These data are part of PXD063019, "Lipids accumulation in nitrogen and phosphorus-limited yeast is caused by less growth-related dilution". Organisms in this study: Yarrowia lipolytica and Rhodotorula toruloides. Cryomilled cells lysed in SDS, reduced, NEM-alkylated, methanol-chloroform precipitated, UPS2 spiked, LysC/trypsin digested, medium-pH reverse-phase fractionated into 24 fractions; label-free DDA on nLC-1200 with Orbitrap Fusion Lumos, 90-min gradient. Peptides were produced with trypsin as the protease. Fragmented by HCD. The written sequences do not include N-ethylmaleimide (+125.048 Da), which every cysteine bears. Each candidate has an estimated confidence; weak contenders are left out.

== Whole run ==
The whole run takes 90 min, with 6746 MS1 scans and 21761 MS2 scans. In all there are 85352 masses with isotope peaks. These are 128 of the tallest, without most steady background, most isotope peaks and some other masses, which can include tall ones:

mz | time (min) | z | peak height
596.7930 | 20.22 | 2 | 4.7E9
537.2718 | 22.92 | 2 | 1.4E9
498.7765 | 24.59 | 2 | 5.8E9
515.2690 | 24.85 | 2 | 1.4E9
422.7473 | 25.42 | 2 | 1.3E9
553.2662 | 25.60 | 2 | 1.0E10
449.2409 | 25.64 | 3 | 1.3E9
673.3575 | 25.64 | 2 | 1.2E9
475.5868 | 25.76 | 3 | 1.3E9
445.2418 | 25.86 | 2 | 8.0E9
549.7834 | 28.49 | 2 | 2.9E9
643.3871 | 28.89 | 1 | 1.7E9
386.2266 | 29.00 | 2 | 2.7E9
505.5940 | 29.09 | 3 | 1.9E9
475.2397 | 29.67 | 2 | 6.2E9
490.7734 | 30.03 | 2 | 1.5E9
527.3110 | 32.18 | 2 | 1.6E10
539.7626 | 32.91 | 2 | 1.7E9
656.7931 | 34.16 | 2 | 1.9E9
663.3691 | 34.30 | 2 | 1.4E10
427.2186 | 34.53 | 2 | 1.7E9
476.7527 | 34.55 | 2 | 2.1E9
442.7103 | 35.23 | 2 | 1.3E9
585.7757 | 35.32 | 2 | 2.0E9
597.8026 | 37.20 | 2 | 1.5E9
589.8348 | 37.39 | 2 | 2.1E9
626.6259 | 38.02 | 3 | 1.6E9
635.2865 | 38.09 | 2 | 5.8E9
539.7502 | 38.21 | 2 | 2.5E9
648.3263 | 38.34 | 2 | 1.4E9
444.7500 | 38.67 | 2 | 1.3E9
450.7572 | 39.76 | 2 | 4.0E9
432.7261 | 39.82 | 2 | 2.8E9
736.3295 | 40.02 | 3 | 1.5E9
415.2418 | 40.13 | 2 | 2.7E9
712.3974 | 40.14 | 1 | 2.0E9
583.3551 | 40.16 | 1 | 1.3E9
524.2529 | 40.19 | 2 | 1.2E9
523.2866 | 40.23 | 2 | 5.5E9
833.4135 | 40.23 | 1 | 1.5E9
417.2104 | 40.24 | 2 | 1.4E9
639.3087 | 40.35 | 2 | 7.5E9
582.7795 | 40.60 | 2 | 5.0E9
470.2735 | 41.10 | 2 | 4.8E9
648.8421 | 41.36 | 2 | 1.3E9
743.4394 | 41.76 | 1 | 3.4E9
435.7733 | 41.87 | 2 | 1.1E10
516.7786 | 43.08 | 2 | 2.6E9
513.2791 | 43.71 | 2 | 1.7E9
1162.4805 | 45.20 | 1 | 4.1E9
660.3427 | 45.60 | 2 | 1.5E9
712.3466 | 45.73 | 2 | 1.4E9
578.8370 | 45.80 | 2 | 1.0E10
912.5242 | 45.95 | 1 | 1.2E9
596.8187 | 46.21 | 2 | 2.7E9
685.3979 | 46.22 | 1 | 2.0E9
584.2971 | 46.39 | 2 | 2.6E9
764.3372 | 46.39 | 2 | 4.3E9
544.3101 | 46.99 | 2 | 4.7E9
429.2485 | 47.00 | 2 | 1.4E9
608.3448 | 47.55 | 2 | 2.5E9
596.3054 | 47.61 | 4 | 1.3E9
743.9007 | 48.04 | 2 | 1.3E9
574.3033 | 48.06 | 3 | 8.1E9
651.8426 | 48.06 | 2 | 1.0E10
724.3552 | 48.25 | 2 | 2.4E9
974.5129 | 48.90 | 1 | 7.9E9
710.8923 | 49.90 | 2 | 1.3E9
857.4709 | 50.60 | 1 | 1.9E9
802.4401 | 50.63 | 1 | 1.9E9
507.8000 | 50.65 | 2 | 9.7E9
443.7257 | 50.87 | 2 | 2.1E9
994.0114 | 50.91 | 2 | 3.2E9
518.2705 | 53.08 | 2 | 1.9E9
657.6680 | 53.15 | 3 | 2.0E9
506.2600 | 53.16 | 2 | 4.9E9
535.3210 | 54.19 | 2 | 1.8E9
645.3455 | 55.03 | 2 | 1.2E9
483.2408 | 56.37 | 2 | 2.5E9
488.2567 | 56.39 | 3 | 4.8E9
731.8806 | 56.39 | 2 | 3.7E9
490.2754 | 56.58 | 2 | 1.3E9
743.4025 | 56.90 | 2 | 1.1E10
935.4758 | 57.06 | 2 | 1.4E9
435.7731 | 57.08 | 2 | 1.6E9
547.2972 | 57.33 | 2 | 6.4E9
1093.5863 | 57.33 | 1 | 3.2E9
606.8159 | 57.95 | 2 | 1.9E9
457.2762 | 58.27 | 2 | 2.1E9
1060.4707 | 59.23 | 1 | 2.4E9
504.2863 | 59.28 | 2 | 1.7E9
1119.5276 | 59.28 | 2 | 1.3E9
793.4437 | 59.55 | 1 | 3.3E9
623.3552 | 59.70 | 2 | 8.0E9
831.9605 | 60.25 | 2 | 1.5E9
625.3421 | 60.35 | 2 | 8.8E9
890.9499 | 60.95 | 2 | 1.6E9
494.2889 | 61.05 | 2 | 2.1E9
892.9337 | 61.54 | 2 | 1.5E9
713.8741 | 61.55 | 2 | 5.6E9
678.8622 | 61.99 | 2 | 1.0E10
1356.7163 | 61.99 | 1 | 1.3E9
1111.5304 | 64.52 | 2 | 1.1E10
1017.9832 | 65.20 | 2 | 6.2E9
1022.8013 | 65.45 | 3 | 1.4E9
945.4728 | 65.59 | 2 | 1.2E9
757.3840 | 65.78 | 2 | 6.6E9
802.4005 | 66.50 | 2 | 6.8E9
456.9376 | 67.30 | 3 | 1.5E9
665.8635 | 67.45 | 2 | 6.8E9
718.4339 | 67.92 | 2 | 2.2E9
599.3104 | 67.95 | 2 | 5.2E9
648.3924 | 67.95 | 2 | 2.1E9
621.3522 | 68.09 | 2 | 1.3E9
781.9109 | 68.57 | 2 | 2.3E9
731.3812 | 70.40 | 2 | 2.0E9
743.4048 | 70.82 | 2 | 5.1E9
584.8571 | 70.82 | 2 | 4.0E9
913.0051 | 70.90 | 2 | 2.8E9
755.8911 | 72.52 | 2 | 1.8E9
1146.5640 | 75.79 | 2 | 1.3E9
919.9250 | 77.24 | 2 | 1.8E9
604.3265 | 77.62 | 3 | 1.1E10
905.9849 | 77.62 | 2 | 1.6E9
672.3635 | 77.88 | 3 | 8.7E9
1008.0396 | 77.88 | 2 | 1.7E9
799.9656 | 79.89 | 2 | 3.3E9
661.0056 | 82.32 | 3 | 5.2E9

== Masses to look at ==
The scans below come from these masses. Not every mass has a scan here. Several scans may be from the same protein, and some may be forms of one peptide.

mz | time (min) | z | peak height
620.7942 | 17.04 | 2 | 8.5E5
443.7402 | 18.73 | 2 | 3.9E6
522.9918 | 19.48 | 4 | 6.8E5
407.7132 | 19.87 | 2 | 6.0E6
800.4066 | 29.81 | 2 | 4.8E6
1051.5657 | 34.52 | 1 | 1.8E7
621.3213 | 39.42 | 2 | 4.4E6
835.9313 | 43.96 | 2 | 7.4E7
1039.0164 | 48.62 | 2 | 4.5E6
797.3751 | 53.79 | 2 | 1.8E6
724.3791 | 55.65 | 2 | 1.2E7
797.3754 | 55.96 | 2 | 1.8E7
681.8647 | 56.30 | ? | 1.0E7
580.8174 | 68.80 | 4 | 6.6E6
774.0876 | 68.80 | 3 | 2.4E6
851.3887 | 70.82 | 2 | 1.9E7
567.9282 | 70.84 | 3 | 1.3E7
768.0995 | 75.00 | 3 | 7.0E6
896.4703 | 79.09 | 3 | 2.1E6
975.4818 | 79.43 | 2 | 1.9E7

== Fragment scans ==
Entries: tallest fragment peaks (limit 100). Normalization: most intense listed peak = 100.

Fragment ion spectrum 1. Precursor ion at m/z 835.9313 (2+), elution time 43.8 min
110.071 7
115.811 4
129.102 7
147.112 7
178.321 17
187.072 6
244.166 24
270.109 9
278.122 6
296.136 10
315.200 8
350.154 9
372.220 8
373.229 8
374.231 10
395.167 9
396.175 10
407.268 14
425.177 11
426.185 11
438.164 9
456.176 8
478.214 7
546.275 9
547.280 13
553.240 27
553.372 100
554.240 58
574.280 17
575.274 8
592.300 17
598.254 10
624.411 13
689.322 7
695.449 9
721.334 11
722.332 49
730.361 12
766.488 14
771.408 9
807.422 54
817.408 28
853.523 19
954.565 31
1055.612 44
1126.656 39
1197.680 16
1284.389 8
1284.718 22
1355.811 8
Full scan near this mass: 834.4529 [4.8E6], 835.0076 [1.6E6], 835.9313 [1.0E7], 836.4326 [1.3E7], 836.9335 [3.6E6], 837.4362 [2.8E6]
Ions assigned: 147.11 is y1 +K; 553.37 is y5; 624.41 is y6 +A; 695.45 is y7 +A; 766.49 is y8 +A; 853.52 is y9 +S; 954.57 is y10 +T; 1055.61 is y11 +T; 1126.66 is y12 +A; 1197.68 is y13 +A; 1284.72 is y14 +S; 771.41 is y17++ +GEA; 187.07 is b2 +EG; 129.10 is y1-H2O; 456.18 is b5-H2O; 598.25 is b7-H2O; 407.27 is int. PPLV
Putative IDs:
1. EGEASAATTSAAAPPLVK (99%)

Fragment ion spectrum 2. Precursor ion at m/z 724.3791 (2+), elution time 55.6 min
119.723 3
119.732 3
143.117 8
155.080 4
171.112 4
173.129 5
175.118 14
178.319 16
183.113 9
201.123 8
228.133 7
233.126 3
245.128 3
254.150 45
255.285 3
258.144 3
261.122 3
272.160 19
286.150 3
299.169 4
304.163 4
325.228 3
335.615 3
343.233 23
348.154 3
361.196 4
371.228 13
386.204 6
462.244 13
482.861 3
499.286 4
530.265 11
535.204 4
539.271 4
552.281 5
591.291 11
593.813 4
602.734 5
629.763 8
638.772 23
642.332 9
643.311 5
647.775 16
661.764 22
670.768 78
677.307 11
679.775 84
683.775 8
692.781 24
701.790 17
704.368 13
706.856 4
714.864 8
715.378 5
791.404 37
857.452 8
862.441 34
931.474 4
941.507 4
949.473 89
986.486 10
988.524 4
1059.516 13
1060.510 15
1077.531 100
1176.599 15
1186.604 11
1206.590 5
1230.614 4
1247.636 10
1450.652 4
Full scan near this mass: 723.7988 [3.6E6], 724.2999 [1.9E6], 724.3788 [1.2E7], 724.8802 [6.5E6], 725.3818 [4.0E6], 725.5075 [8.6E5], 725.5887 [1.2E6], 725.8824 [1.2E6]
Ions assigned: 175.12 is y1 +R; 361.20 is y2 +W; 462.24 is y3 +T; 591.29 is y4 +E; 704.37 is y5 +L; 791.40 is y6 +S; 862.44 is y7 +A; 949.47 is y8 +S; 1077.53 is y9 +Q; 539.27 is y9++; 1176.60 is y10 +V; 1247.64 is y11 +A; 201.12 is b2 +LS; 272.16 is b3 +A; 371.23 is b4 +V; 499.29 is b5 +Q; 1059.52 is y9-H2O; 1060.51 is y9-NH3; 530.27 is y9-H2O++; 1230.61 is y11-NH3; 183.11 is b2-H2O; 254.15 is b3-H2O; 173.13 is a2; 343.23 is a4; 715.38 is precursor-H2O++; 143.12 is int. AV-CO; 171.11 is int. AV; 228.13 is int. VQ; 258.14 is int. SAV; 299.17 is int. AVQ; 386.20 is int. SAVQ
Putative IDs:
1. LSAVQSASLETWR (99%)

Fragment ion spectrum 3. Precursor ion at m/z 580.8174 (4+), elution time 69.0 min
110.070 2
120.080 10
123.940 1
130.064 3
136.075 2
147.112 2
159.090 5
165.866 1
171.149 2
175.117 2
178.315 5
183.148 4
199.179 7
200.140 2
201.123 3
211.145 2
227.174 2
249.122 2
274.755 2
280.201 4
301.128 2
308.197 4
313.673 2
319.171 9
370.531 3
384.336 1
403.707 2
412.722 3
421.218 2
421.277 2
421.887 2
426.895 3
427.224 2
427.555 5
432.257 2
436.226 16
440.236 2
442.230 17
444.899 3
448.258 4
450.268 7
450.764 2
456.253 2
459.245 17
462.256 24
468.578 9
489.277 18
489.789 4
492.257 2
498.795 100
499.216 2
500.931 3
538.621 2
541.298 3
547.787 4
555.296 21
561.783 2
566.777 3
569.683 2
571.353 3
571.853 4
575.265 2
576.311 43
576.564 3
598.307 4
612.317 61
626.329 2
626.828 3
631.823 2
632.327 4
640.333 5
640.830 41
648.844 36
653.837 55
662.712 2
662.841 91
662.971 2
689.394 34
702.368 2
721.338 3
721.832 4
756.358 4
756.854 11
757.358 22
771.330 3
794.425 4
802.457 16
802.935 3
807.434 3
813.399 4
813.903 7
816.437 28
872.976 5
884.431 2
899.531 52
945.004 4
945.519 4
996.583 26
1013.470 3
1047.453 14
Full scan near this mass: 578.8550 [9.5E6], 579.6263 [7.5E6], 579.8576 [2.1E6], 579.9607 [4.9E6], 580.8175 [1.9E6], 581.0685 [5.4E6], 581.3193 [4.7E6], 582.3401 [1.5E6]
Ions assigned: 175.12 is y1 +R; 319.17 is y3 +GS; 432.26 is y4 +L; 489.28 is y5 +G; 576.31 is y6 +S; 689.39 is y7 +L; 899.53 is y9 +PI; 450.27 is y9++; 996.58 is y10 +P; 498.80 is y10++; 313.67 is b5++; 412.72 is b7++ +PT; 462.26 is b8++ +V; 555.30 is b9++ +W; 370.53 is b9+++; 612.32 is b10++ +N; 662.84 is b11++ +T; 442.23 is b11+++; 816.44 is b14++ +PPI; 872.98 is b15++ +L; 945.00 is b17++ +SG; 489.79 is y10-H2O++; 653.84 is b11-H2O++; 702.37 is b12-H2O++; 807.43 is b14-H2O++; 576.56 is precursor-NH3++++; 183.15 is int. PI-CO; 199.18 is int. IL-CO; 201.12 is int. TV; 211.15 is int. PI; 227.17 is int. IL; 301.13 is int. WN; 308.20 is int. PPI; 421.28 is int. PPIL; 159.09 is imm(W)
Putative IDs:
1. RRPSEPTVWNTPPILSGLGSR (99%)

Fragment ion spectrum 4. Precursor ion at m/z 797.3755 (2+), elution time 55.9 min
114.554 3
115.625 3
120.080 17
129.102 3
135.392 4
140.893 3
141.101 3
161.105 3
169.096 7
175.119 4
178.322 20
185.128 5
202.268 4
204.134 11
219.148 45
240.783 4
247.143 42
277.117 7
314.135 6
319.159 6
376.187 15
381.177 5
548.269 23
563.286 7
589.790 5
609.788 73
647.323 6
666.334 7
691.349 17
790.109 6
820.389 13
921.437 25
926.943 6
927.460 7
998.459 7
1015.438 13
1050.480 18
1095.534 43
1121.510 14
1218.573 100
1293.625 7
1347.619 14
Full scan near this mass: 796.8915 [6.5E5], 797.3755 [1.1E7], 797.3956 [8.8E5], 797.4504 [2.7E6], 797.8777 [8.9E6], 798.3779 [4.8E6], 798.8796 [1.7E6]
Ions assigned: 204.13 is y2 +GK; 319.16 is y3 +D; 563.29 is y5 +ML; 691.35 is y7 +GA; 820.39 is y8 +E; 921.44 is y9 +T; 1050.48 is y10 +E; 1121.51 is y11 +A; 1218.57 is y12 +P; 609.79 is y12++; 1347.62 is y13 +E; 247.14 is b2 +VF; 376.19 is b3 +E; 129.10 is y1-H2O; 219.15 is a2; 141.10 is int. PA-CO; 169.10 is int. PA; 277.12 is int. FE; 120.08 is imm(F)
Putative IDs:
1. VFEPAETEGAMLDGK (99%)

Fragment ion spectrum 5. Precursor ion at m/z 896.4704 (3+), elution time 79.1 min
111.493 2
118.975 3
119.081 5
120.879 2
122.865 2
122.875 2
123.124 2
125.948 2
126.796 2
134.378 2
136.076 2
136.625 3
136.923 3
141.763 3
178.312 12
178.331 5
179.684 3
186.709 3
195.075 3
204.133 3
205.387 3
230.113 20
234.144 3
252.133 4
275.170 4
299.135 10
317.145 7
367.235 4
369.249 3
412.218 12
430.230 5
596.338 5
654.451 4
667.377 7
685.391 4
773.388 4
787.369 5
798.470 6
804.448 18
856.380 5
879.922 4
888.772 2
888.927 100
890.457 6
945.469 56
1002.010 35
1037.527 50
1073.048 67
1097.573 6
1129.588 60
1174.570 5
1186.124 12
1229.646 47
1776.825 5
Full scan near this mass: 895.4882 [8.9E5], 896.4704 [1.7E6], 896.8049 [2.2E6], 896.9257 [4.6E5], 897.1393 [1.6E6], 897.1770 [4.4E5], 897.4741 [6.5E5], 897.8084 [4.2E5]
Ions assigned: 204.13 is y2 +GK; 275.17 is y3 +A; 1174.57 is y13; 888.93 is y18++; 945.47 is y19++ +L; 1002.01 is y20++ +L; 1037.53 is y21++ +A; 1073.05 is y22++ +A; 1129.59 is y23++ +L; 1186.12 is y24++ +I; 1229.65 is y25++ +S; 230.11 is b2 +TQ; 317.15 is b3 +S; 430.23 is b4 +I; 685.39 is b7 +LAA; 798.47 is b8 +L; 879.92 is y18-H2O++; 299.14 is b3-H2O; 412.22 is b4-H2O; 596.34 is b6-H2O; 667.38 is b7-H2O; 890.46 is precursor-H2O+++; 369.25 is int. ILAA; 136.08 is imm(Y)
Putative IDs:
1. TQSILAALLPYDRAPSAQAGSTEAAGK (90%)

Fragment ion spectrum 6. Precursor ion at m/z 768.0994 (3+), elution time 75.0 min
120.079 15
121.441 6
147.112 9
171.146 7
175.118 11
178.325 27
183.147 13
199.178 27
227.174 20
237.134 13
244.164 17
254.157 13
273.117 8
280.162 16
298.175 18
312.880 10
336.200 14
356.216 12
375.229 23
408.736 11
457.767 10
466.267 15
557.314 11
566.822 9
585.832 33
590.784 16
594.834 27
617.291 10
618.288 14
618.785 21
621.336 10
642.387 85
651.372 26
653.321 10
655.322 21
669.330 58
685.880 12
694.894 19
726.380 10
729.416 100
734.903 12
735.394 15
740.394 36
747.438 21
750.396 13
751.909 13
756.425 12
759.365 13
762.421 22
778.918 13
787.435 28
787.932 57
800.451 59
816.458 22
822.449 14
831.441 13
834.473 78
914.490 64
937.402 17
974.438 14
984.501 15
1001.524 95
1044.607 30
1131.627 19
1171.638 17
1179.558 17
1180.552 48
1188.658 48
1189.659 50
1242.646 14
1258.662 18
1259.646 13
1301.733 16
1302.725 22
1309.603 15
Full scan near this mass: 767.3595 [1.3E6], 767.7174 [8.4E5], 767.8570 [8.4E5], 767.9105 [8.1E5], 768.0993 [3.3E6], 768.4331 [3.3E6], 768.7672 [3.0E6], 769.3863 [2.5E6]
Ions assigned: 175.12 is y1 +R; 375.23 is y3 +SL; 642.39 is y6 +PAV; 729.42 is y7 +S; 800.45 is y8 +A; 914.49 is y9 +N; 1001.52 is y10 +S; 1171.64 is y12 +GL; 1258.66 is y13 +S; 734.90 is y15++ +PL; 254.16 is b2 +RP; 747.44 is b7; 834.47 is b8 +S; 466.27 is b9++ +P; 1044.61 is b10 +L; 1131.63 is b11 +S; 1188.66 is b12 +G; 594.83 is b12++; 1301.73 is b13 +L; 651.37 is b13++; 694.89 is b14++ +S; 751.91 is b15++ +N; 787.44 is b16++ +A; 984.50 is y10-NH3; 726.38 is y15-NH3++; 237.13 is b2-NH3; 816.46 is b8-H2O; 408.74 is b8-H2O++; 557.31 is b11-H2O++; 585.83 is b12-H2O++; 685.88 is b14-H2O++; 778.92 is b16-NH3++; 762.42 is precursor-NH3+++; 273.12 is int. SNA; 280.16 is int. LSP-H2O; 298.18 is int. LSP; 1189.66 is b12 M+1; 1302.73 is b13 M+1
Putative IDs:
1. RPPPSVLSPLSGLSNASPAVSLR (99%)

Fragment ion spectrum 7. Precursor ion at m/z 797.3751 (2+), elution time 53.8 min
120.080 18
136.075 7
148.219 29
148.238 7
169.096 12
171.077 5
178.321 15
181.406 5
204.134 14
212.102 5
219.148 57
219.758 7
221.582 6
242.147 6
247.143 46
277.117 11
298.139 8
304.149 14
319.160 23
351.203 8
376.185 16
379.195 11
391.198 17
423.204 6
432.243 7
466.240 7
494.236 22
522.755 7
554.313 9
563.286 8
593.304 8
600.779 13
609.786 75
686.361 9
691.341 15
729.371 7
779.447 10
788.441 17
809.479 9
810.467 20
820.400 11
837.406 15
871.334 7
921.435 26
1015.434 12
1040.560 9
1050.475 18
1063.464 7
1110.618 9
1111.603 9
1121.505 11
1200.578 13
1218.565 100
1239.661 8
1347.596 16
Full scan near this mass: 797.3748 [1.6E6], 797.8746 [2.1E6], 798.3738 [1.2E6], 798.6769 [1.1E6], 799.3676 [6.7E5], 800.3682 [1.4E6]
Same precursor as scan 4, but 2 min earlier. The peaks in common include that scan's y5, y7, y9, y10, y11, y12, y12++ and y13.
Ions assigned: 204.13 is y2 +GK; 319.16 is y3 +D; 432.24 is y4 +L; 563.29 is y5 +M; 691.34 is y7 +GA; 921.44 is y9 +TE; 1050.48 is y10 +E; 1121.51 is y11 +A; 1218.57 is y12 +P; 609.79 is y12++; 1347.60 is y13 +E; 247.14 is b2 +VF; 376.19 is b3 +E; 600.78 is y12-H2O++; 219.15 is a2; 169.10 is int. PA; 277.12 is int. FE; 298.14 is int. EPA; 120.08 is imm(F)
Putative IDs:
1. VFEPAETEGAMLDGK (99%)

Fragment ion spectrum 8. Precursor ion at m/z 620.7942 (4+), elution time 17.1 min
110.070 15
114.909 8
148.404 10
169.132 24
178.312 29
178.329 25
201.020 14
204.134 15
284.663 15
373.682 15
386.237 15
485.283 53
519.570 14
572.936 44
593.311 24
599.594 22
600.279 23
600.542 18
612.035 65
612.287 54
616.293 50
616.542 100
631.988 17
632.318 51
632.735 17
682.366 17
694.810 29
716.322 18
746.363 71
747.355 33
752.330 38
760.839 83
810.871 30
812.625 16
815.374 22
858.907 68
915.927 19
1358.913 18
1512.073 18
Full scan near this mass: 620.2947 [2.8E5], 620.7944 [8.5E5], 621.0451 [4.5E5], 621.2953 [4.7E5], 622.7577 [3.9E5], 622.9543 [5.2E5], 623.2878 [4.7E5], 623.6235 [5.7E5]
Ions assigned: nothing assigned
Putative IDs: none found

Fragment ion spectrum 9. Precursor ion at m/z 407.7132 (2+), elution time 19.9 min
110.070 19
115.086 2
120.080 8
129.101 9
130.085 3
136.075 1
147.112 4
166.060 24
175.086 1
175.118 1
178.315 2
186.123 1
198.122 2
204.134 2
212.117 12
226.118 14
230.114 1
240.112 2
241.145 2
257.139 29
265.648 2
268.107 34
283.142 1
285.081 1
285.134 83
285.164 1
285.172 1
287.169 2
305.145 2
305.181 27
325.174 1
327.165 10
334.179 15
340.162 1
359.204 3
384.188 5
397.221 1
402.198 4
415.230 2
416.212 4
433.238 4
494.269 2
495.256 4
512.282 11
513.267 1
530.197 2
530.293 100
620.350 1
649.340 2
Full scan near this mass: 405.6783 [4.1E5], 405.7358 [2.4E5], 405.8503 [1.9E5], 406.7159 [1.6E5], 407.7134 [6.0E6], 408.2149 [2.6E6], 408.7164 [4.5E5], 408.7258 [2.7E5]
Ions assigned: 147.11 is y1 +K; 204.13 is y2 +G; 305.18 is y3 +T; 433.24 is y4 +Q; 530.29 is y5 +P; 265.65 is y5++; 334.18 is y6++ +H; 285.13 is b2 +FH; 129.10 is y1-H2O; 130.09 is y1-NH3; 186.12 is y2-H2O; 287.17 is y3-H2O; 415.23 is y4-H2O; 416.21 is y4-NH3; 512.28 is y5-H2O; 513.27 is y5-NH3; 649.34 is y6-H2O; 325.17 is y6-H2O++; 257.14 is a2; 198.12 is int. PQ-CO; 226.12 is int. PQ; 230.11 is int. QT; 327.17 is int. PQT; 384.19 is int. PQTG; 110.07 is imm(H); 120.08 is imm(F)
Putative IDs:
1. FHPQTGK (99%)

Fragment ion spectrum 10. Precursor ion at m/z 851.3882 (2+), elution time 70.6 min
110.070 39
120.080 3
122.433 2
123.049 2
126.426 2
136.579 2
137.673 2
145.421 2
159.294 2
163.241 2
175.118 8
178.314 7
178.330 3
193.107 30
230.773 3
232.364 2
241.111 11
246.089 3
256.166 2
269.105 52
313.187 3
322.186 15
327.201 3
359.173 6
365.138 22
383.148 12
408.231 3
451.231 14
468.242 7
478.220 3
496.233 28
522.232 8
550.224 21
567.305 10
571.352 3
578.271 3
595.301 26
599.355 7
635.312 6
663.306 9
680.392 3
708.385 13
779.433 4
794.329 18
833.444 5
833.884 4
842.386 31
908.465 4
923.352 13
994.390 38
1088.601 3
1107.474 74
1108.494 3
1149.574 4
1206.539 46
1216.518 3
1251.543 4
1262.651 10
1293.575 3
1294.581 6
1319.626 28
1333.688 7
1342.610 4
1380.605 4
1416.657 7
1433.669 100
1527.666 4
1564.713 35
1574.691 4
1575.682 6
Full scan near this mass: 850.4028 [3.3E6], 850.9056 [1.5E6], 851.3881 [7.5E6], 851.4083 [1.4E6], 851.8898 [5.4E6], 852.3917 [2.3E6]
Ions assigned: 175.12 is y1 +R; 322.19 is y2 +F; 451.23 is y3 +E; 923.35 is y6 +ECD; 994.39 is y7 +A; 1107.47 is y8 +L; 1206.54 is y9 +V; 1319.63 is y10 +L; 1433.67 is y11 +N; 1564.71 is y12 +M; 269.11 is b2 +HM; 383.15 is b3 +N; 496.23 is b4 +L; 595.30 is b5 +V; 708.39 is b6 +L; 908.47 is b8 +AE; 1251.54 is b10 +CD; 1380.61 is b11 +E; 1527.67 is b12 +F; 1416.66 is y11-NH3; 365.14 is b3-H2O; 478.22 is b4-H2O; 578.27 is b5-NH3; 241.11 is a2; 567.31 is a5; 680.39 is a6; 842.39 is precursor-H2O++; 246.09 is int. MN; 327.20 is int. NLV; 359.17 is int. MNL; 110.07 is imm(H); 120.08 is imm(F)
Putative IDs:
1. HMNLVLAECDEFR (99%)

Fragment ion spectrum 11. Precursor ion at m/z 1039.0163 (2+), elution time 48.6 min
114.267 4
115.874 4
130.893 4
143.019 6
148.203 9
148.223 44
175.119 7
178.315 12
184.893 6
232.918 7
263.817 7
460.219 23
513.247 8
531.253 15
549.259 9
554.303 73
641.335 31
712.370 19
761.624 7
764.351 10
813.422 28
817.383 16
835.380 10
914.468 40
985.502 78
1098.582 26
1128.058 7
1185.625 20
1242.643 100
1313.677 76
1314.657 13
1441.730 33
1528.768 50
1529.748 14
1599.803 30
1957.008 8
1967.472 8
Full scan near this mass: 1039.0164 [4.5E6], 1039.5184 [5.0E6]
Ions assigned: 175.12 is y1 +R; 554.30 is y6; 641.34 is y7 +S; 712.37 is y8 +A; 813.42 is y9 +T; 914.47 is y10 +T; 985.50 is y11 +A; 1098.58 is y12 +I; 1185.63 is y13 +S; 1242.64 is y14 +G; 1313.68 is y15 +A; 1441.73 is y16 +Q; 1528.77 is y17 +S; 1599.80 is y18 +A; 549.26 is b6; 764.35 is b8 +SQ; 835.38 is b9 +A; 460.22 is b5-H2O; 531.25 is b6-H2O; 817.38 is b9-H2O
Putative IDs:
1. TFSAAASQAGSIATTASPGGPAR (99%)

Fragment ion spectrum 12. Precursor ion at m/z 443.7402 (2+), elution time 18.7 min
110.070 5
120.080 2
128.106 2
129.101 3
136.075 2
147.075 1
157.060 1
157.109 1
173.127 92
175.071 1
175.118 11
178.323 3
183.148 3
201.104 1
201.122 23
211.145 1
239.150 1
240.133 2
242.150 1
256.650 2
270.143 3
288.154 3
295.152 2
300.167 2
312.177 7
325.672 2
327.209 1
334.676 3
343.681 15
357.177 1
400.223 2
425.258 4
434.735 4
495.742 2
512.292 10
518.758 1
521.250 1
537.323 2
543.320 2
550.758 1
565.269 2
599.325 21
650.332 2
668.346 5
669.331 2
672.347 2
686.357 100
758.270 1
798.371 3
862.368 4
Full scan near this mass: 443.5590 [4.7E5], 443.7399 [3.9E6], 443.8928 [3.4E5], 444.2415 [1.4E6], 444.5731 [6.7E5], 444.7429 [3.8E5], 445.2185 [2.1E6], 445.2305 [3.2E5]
Ions assigned: 175.12 is y1 +R; 312.18 is y2 +H; 425.26 is y3 +I; 512.29 is y4 +S; 256.65 is y4++; 599.33 is y5 +S; 300.17 is y5++; 686.36 is y6 +S; 343.68 is y6++; 400.22 is y7++ +L; 201.12 is b2 +SL; 288.15 is b3 +S; 157.11 is y1-H2O; 295.15 is y2-NH3; 668.35 is y6-H2O; 669.33 is y6-NH3; 334.68 is y6-H2O++; 270.14 is b3-H2O; 357.18 is b4-H2O; 173.13 is a2; 434.74 is precursor-H2O++; 147.08 is int. SS-CO; 157.06 is int. SS-H2O; 175.07 is int. SS; 110.07 is imm(H)
Putative IDs:
1. SLSSSIHR (99%)

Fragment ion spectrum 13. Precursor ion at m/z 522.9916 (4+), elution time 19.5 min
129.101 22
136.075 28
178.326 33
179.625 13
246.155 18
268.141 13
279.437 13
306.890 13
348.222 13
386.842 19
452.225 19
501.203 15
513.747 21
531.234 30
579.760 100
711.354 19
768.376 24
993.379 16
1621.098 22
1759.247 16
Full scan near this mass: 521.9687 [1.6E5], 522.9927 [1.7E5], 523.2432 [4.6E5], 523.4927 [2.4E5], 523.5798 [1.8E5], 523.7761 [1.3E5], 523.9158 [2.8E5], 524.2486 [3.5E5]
Ions assigned: 246.16 is y2 +AR; 531.23 is y9++; 579.76 is y10++ +P; 386.84 is y10+++; 711.35 is b7; 768.38 is b8 +G; 268.14 is b5-H2O++; 136.08 is imm(Y)
Putative IDs:
1. RHSATSAGYPPSYHTDDAR (90%)

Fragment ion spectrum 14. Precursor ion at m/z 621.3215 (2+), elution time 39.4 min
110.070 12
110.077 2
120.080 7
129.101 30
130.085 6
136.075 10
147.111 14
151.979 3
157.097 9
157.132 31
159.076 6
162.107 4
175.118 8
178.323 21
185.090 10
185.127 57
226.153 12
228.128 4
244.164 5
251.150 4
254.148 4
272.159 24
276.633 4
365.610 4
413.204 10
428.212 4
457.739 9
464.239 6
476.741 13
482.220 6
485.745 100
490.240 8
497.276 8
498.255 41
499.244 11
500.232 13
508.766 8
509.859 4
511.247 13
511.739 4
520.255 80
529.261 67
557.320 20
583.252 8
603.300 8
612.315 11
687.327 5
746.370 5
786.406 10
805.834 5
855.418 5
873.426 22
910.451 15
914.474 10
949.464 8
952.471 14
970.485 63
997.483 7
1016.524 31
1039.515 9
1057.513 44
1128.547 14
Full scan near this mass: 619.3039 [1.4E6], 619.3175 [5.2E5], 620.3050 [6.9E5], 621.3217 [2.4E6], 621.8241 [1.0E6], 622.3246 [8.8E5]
Ions assigned: nothing assigned
Putative IDs: unidentified

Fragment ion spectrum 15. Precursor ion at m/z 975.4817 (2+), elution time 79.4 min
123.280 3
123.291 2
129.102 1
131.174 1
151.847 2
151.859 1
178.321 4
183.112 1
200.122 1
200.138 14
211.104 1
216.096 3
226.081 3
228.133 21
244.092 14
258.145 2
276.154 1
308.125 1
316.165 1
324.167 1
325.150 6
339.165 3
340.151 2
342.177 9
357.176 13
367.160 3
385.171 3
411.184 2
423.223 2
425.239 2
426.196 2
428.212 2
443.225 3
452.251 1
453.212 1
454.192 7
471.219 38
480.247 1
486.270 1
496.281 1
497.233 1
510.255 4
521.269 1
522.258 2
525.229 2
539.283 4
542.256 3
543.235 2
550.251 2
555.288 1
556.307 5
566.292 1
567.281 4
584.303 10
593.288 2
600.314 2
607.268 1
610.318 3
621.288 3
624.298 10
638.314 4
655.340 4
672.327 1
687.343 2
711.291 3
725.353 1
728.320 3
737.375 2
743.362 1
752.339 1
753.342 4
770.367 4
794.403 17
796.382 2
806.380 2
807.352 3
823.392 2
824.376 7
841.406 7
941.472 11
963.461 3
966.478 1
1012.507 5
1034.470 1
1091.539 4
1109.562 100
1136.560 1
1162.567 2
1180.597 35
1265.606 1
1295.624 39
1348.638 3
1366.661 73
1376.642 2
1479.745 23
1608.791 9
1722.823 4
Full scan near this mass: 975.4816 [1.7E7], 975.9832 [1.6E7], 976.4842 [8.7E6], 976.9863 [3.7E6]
Ions assigned: 276.15 is y2 +EK; 423.22 is y3 +F; 510.26 is y4 +S; 624.30 is y5 +N; 737.38 is y6 +L; 794.40 is y7 +G; 941.47 is y8 +F; 1012.51 is y9 +A; 1109.56 is y10 +P; 555.29 is y10++; 1180.60 is y11 +A; 1295.62 is y12 +D; 1366.66 is y13 +A; 1479.75 is y14 +I; 1608.79 is y15 +E; 1722.82 is y16 +N; 228.13 is b2 +NL; 342.18 is b3 +N; 471.22 is b4 +E; 584.30 is b5 +I; 655.34 is b6 +A; 770.37 is b7 +D; 841.41 is b8 +A; 129.10 is y1-H2O; 258.15 is y2-H2O; 607.27 is y5-NH3; 796.38 is y15-NH3++; 211.10 is b2-NH3; 324.17 is b3-H2O; 325.15 is b3-NH3; 453.21 is b4-H2O; 454.19 is b4-NH3; 566.29 is b5-H2O; 567.28 is b5-NH3; 638.31 is b6-NH3; 753.34 is b7-NH3; 823.39 is b8-H2O; 824.38 is b8-NH3; 200.14 is a2; 443.23 is a4; 556.31 is a5; 966.48 is precursor-H2O++; 216.10 is int. NE-CO; 226.08 is int. NE-H2O; 244.09 is int. NE; 316.17 is int. PAF; 339.17 is int. LNE-H2O; 357.18 is int. LNE; 428.21 is int. NEIA; 486.27 is int. PAFGL; 600.31 is int. PAFGLN
Putative IDs:
1. NLNEIADAPAFGLNSFEK (99%)

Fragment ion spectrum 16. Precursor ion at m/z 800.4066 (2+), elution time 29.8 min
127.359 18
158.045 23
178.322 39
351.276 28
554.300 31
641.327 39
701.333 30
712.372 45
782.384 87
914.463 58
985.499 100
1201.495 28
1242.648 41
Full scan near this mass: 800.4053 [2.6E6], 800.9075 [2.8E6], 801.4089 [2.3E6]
Compared with scan 11, the neutral mass is about 477.22 Da lighter. Recurring here: scan 11's y6, y7, y8, y10, y11 and y14.
Ions assigned: 554.30 is y6; 641.33 is y7 +S; 712.37 is y8 +A; 914.46 is y10 +TT; 985.50 is y11 +A; 1242.65 is y14 +GSI
Putative IDs:
1. ASQAGSIATTASPGGPAR (90%)

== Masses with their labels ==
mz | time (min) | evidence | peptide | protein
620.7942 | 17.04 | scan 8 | unlabelled | -
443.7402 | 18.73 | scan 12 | SLSSSIHR | Conserved oligomeric Golgi complex subunit 1 (A0A0K3CHF3)
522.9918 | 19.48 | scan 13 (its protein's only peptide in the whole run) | RHSATSAGYPPSYHTDDAR | t-SNARE affecting a late Golgi compartment protein 1 (A0A0K3CVZ9) (rests on one peptide)
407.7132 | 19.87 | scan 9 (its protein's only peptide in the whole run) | FHPQTGK | isopentenyl-diphosphate Delta-isomerase (A0A2T0A644) (rests on one peptide)
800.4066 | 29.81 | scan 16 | ASQAGSIATTASPGGPAR | Conserved oligomeric Golgi complex subunit 1 (A0A0K3CHF3)
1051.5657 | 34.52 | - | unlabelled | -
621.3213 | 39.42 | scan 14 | unlabelled | -
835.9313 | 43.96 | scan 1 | EGEASAATTSAAAPPLVK | CTLH domain-containing protein (A0A0K3CR40)
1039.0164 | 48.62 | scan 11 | TFSAAASQAGSIATTASPGGPAR | Conserved oligomeric Golgi complex subunit 1 (A0A0K3CHF3)
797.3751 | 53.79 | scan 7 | VFEPAETEGAMLDGK | BY PROTMAP: gi|342320931|gb|EGU12869.1| Proteophosphoglycan ppg4 [Rhodotorula glutinis ATCC 204091] (A0A0K3CAW4)
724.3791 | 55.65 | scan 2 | LSAVQSASLETWR | Conserved oligomeric Golgi complex subunit 1 (A0A0K3CHF3)
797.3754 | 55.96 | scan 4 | VFEPAETEGAMLDGK | BY PROTMAP: gi|342320931|gb|EGU12869.1| Proteophosphoglycan ppg4 [Rhodotorula glutinis ATCC 204091] (A0A0K3CAW4)
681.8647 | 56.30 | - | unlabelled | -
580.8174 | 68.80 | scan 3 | RRPSEPTVWNTPPILSGLGSR | BY PROTMAP: gi|342320931|gb|EGU12869.1| Proteophosphoglycan ppg4 [Rhodotorula glutinis ATCC 204091] (A0A0K3CAW4)
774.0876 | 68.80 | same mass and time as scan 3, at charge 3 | RRPSEPTVWNTPPILSGLGSR | BY PROTMAP: gi|342320931|gb|EGU12869.1| Proteophosphoglycan ppg4 [Rhodotorula glutinis ATCC 204091] (A0A0K3CAW4)
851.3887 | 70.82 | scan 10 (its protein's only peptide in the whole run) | HMNLVLAECDEFR | Sm protein B (A0A2T0A2P0) (rests on one peptide)
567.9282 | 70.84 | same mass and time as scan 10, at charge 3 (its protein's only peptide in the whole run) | HMNLVLAECDEFR | Sm protein B (A0A2T0A2P0) (rests on one peptide)
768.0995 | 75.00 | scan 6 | RPPPSVLSPLSGLSNASPAVSLR | Conserved oligomeric Golgi complex subunit 1 (A0A0K3CHF3)
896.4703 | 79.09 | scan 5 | TQSILAALLPYDRAPSAQAGSTEAAGK | Conserved oligomeric Golgi complex subunit 1 (A0A0K3CHF3)
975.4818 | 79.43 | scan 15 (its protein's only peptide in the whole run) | NLNEIADAPAFGLNSFEK | Synaptobrevin homolog YKT6 (A0A061ALR9) (rests on one peptide)

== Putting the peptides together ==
- Scans 2, 5, 6, 11, 12 and 16: 6 peptides of Conserved oligomeric Golgi complex subunit 1 (FGENESH: predicted gene_7.288, A0A0K3CHF3). These scans cover residues 30-52, 78-100, 761-773, 830-837 and 947-973 of its 1020 residues.
- Scans 3, 4 and 7: 2 peptides of BY PROTMAP: gi|342320931|gb|EGU12869.1| Proteophosphoglycan ppg4 [Rhodotorula glutinis ATCC 204091] (FGENESH: predicted gene_5.295, A0A0K3CAW4). These scans cover residues 219-239 and 580-594 of its 659 residues.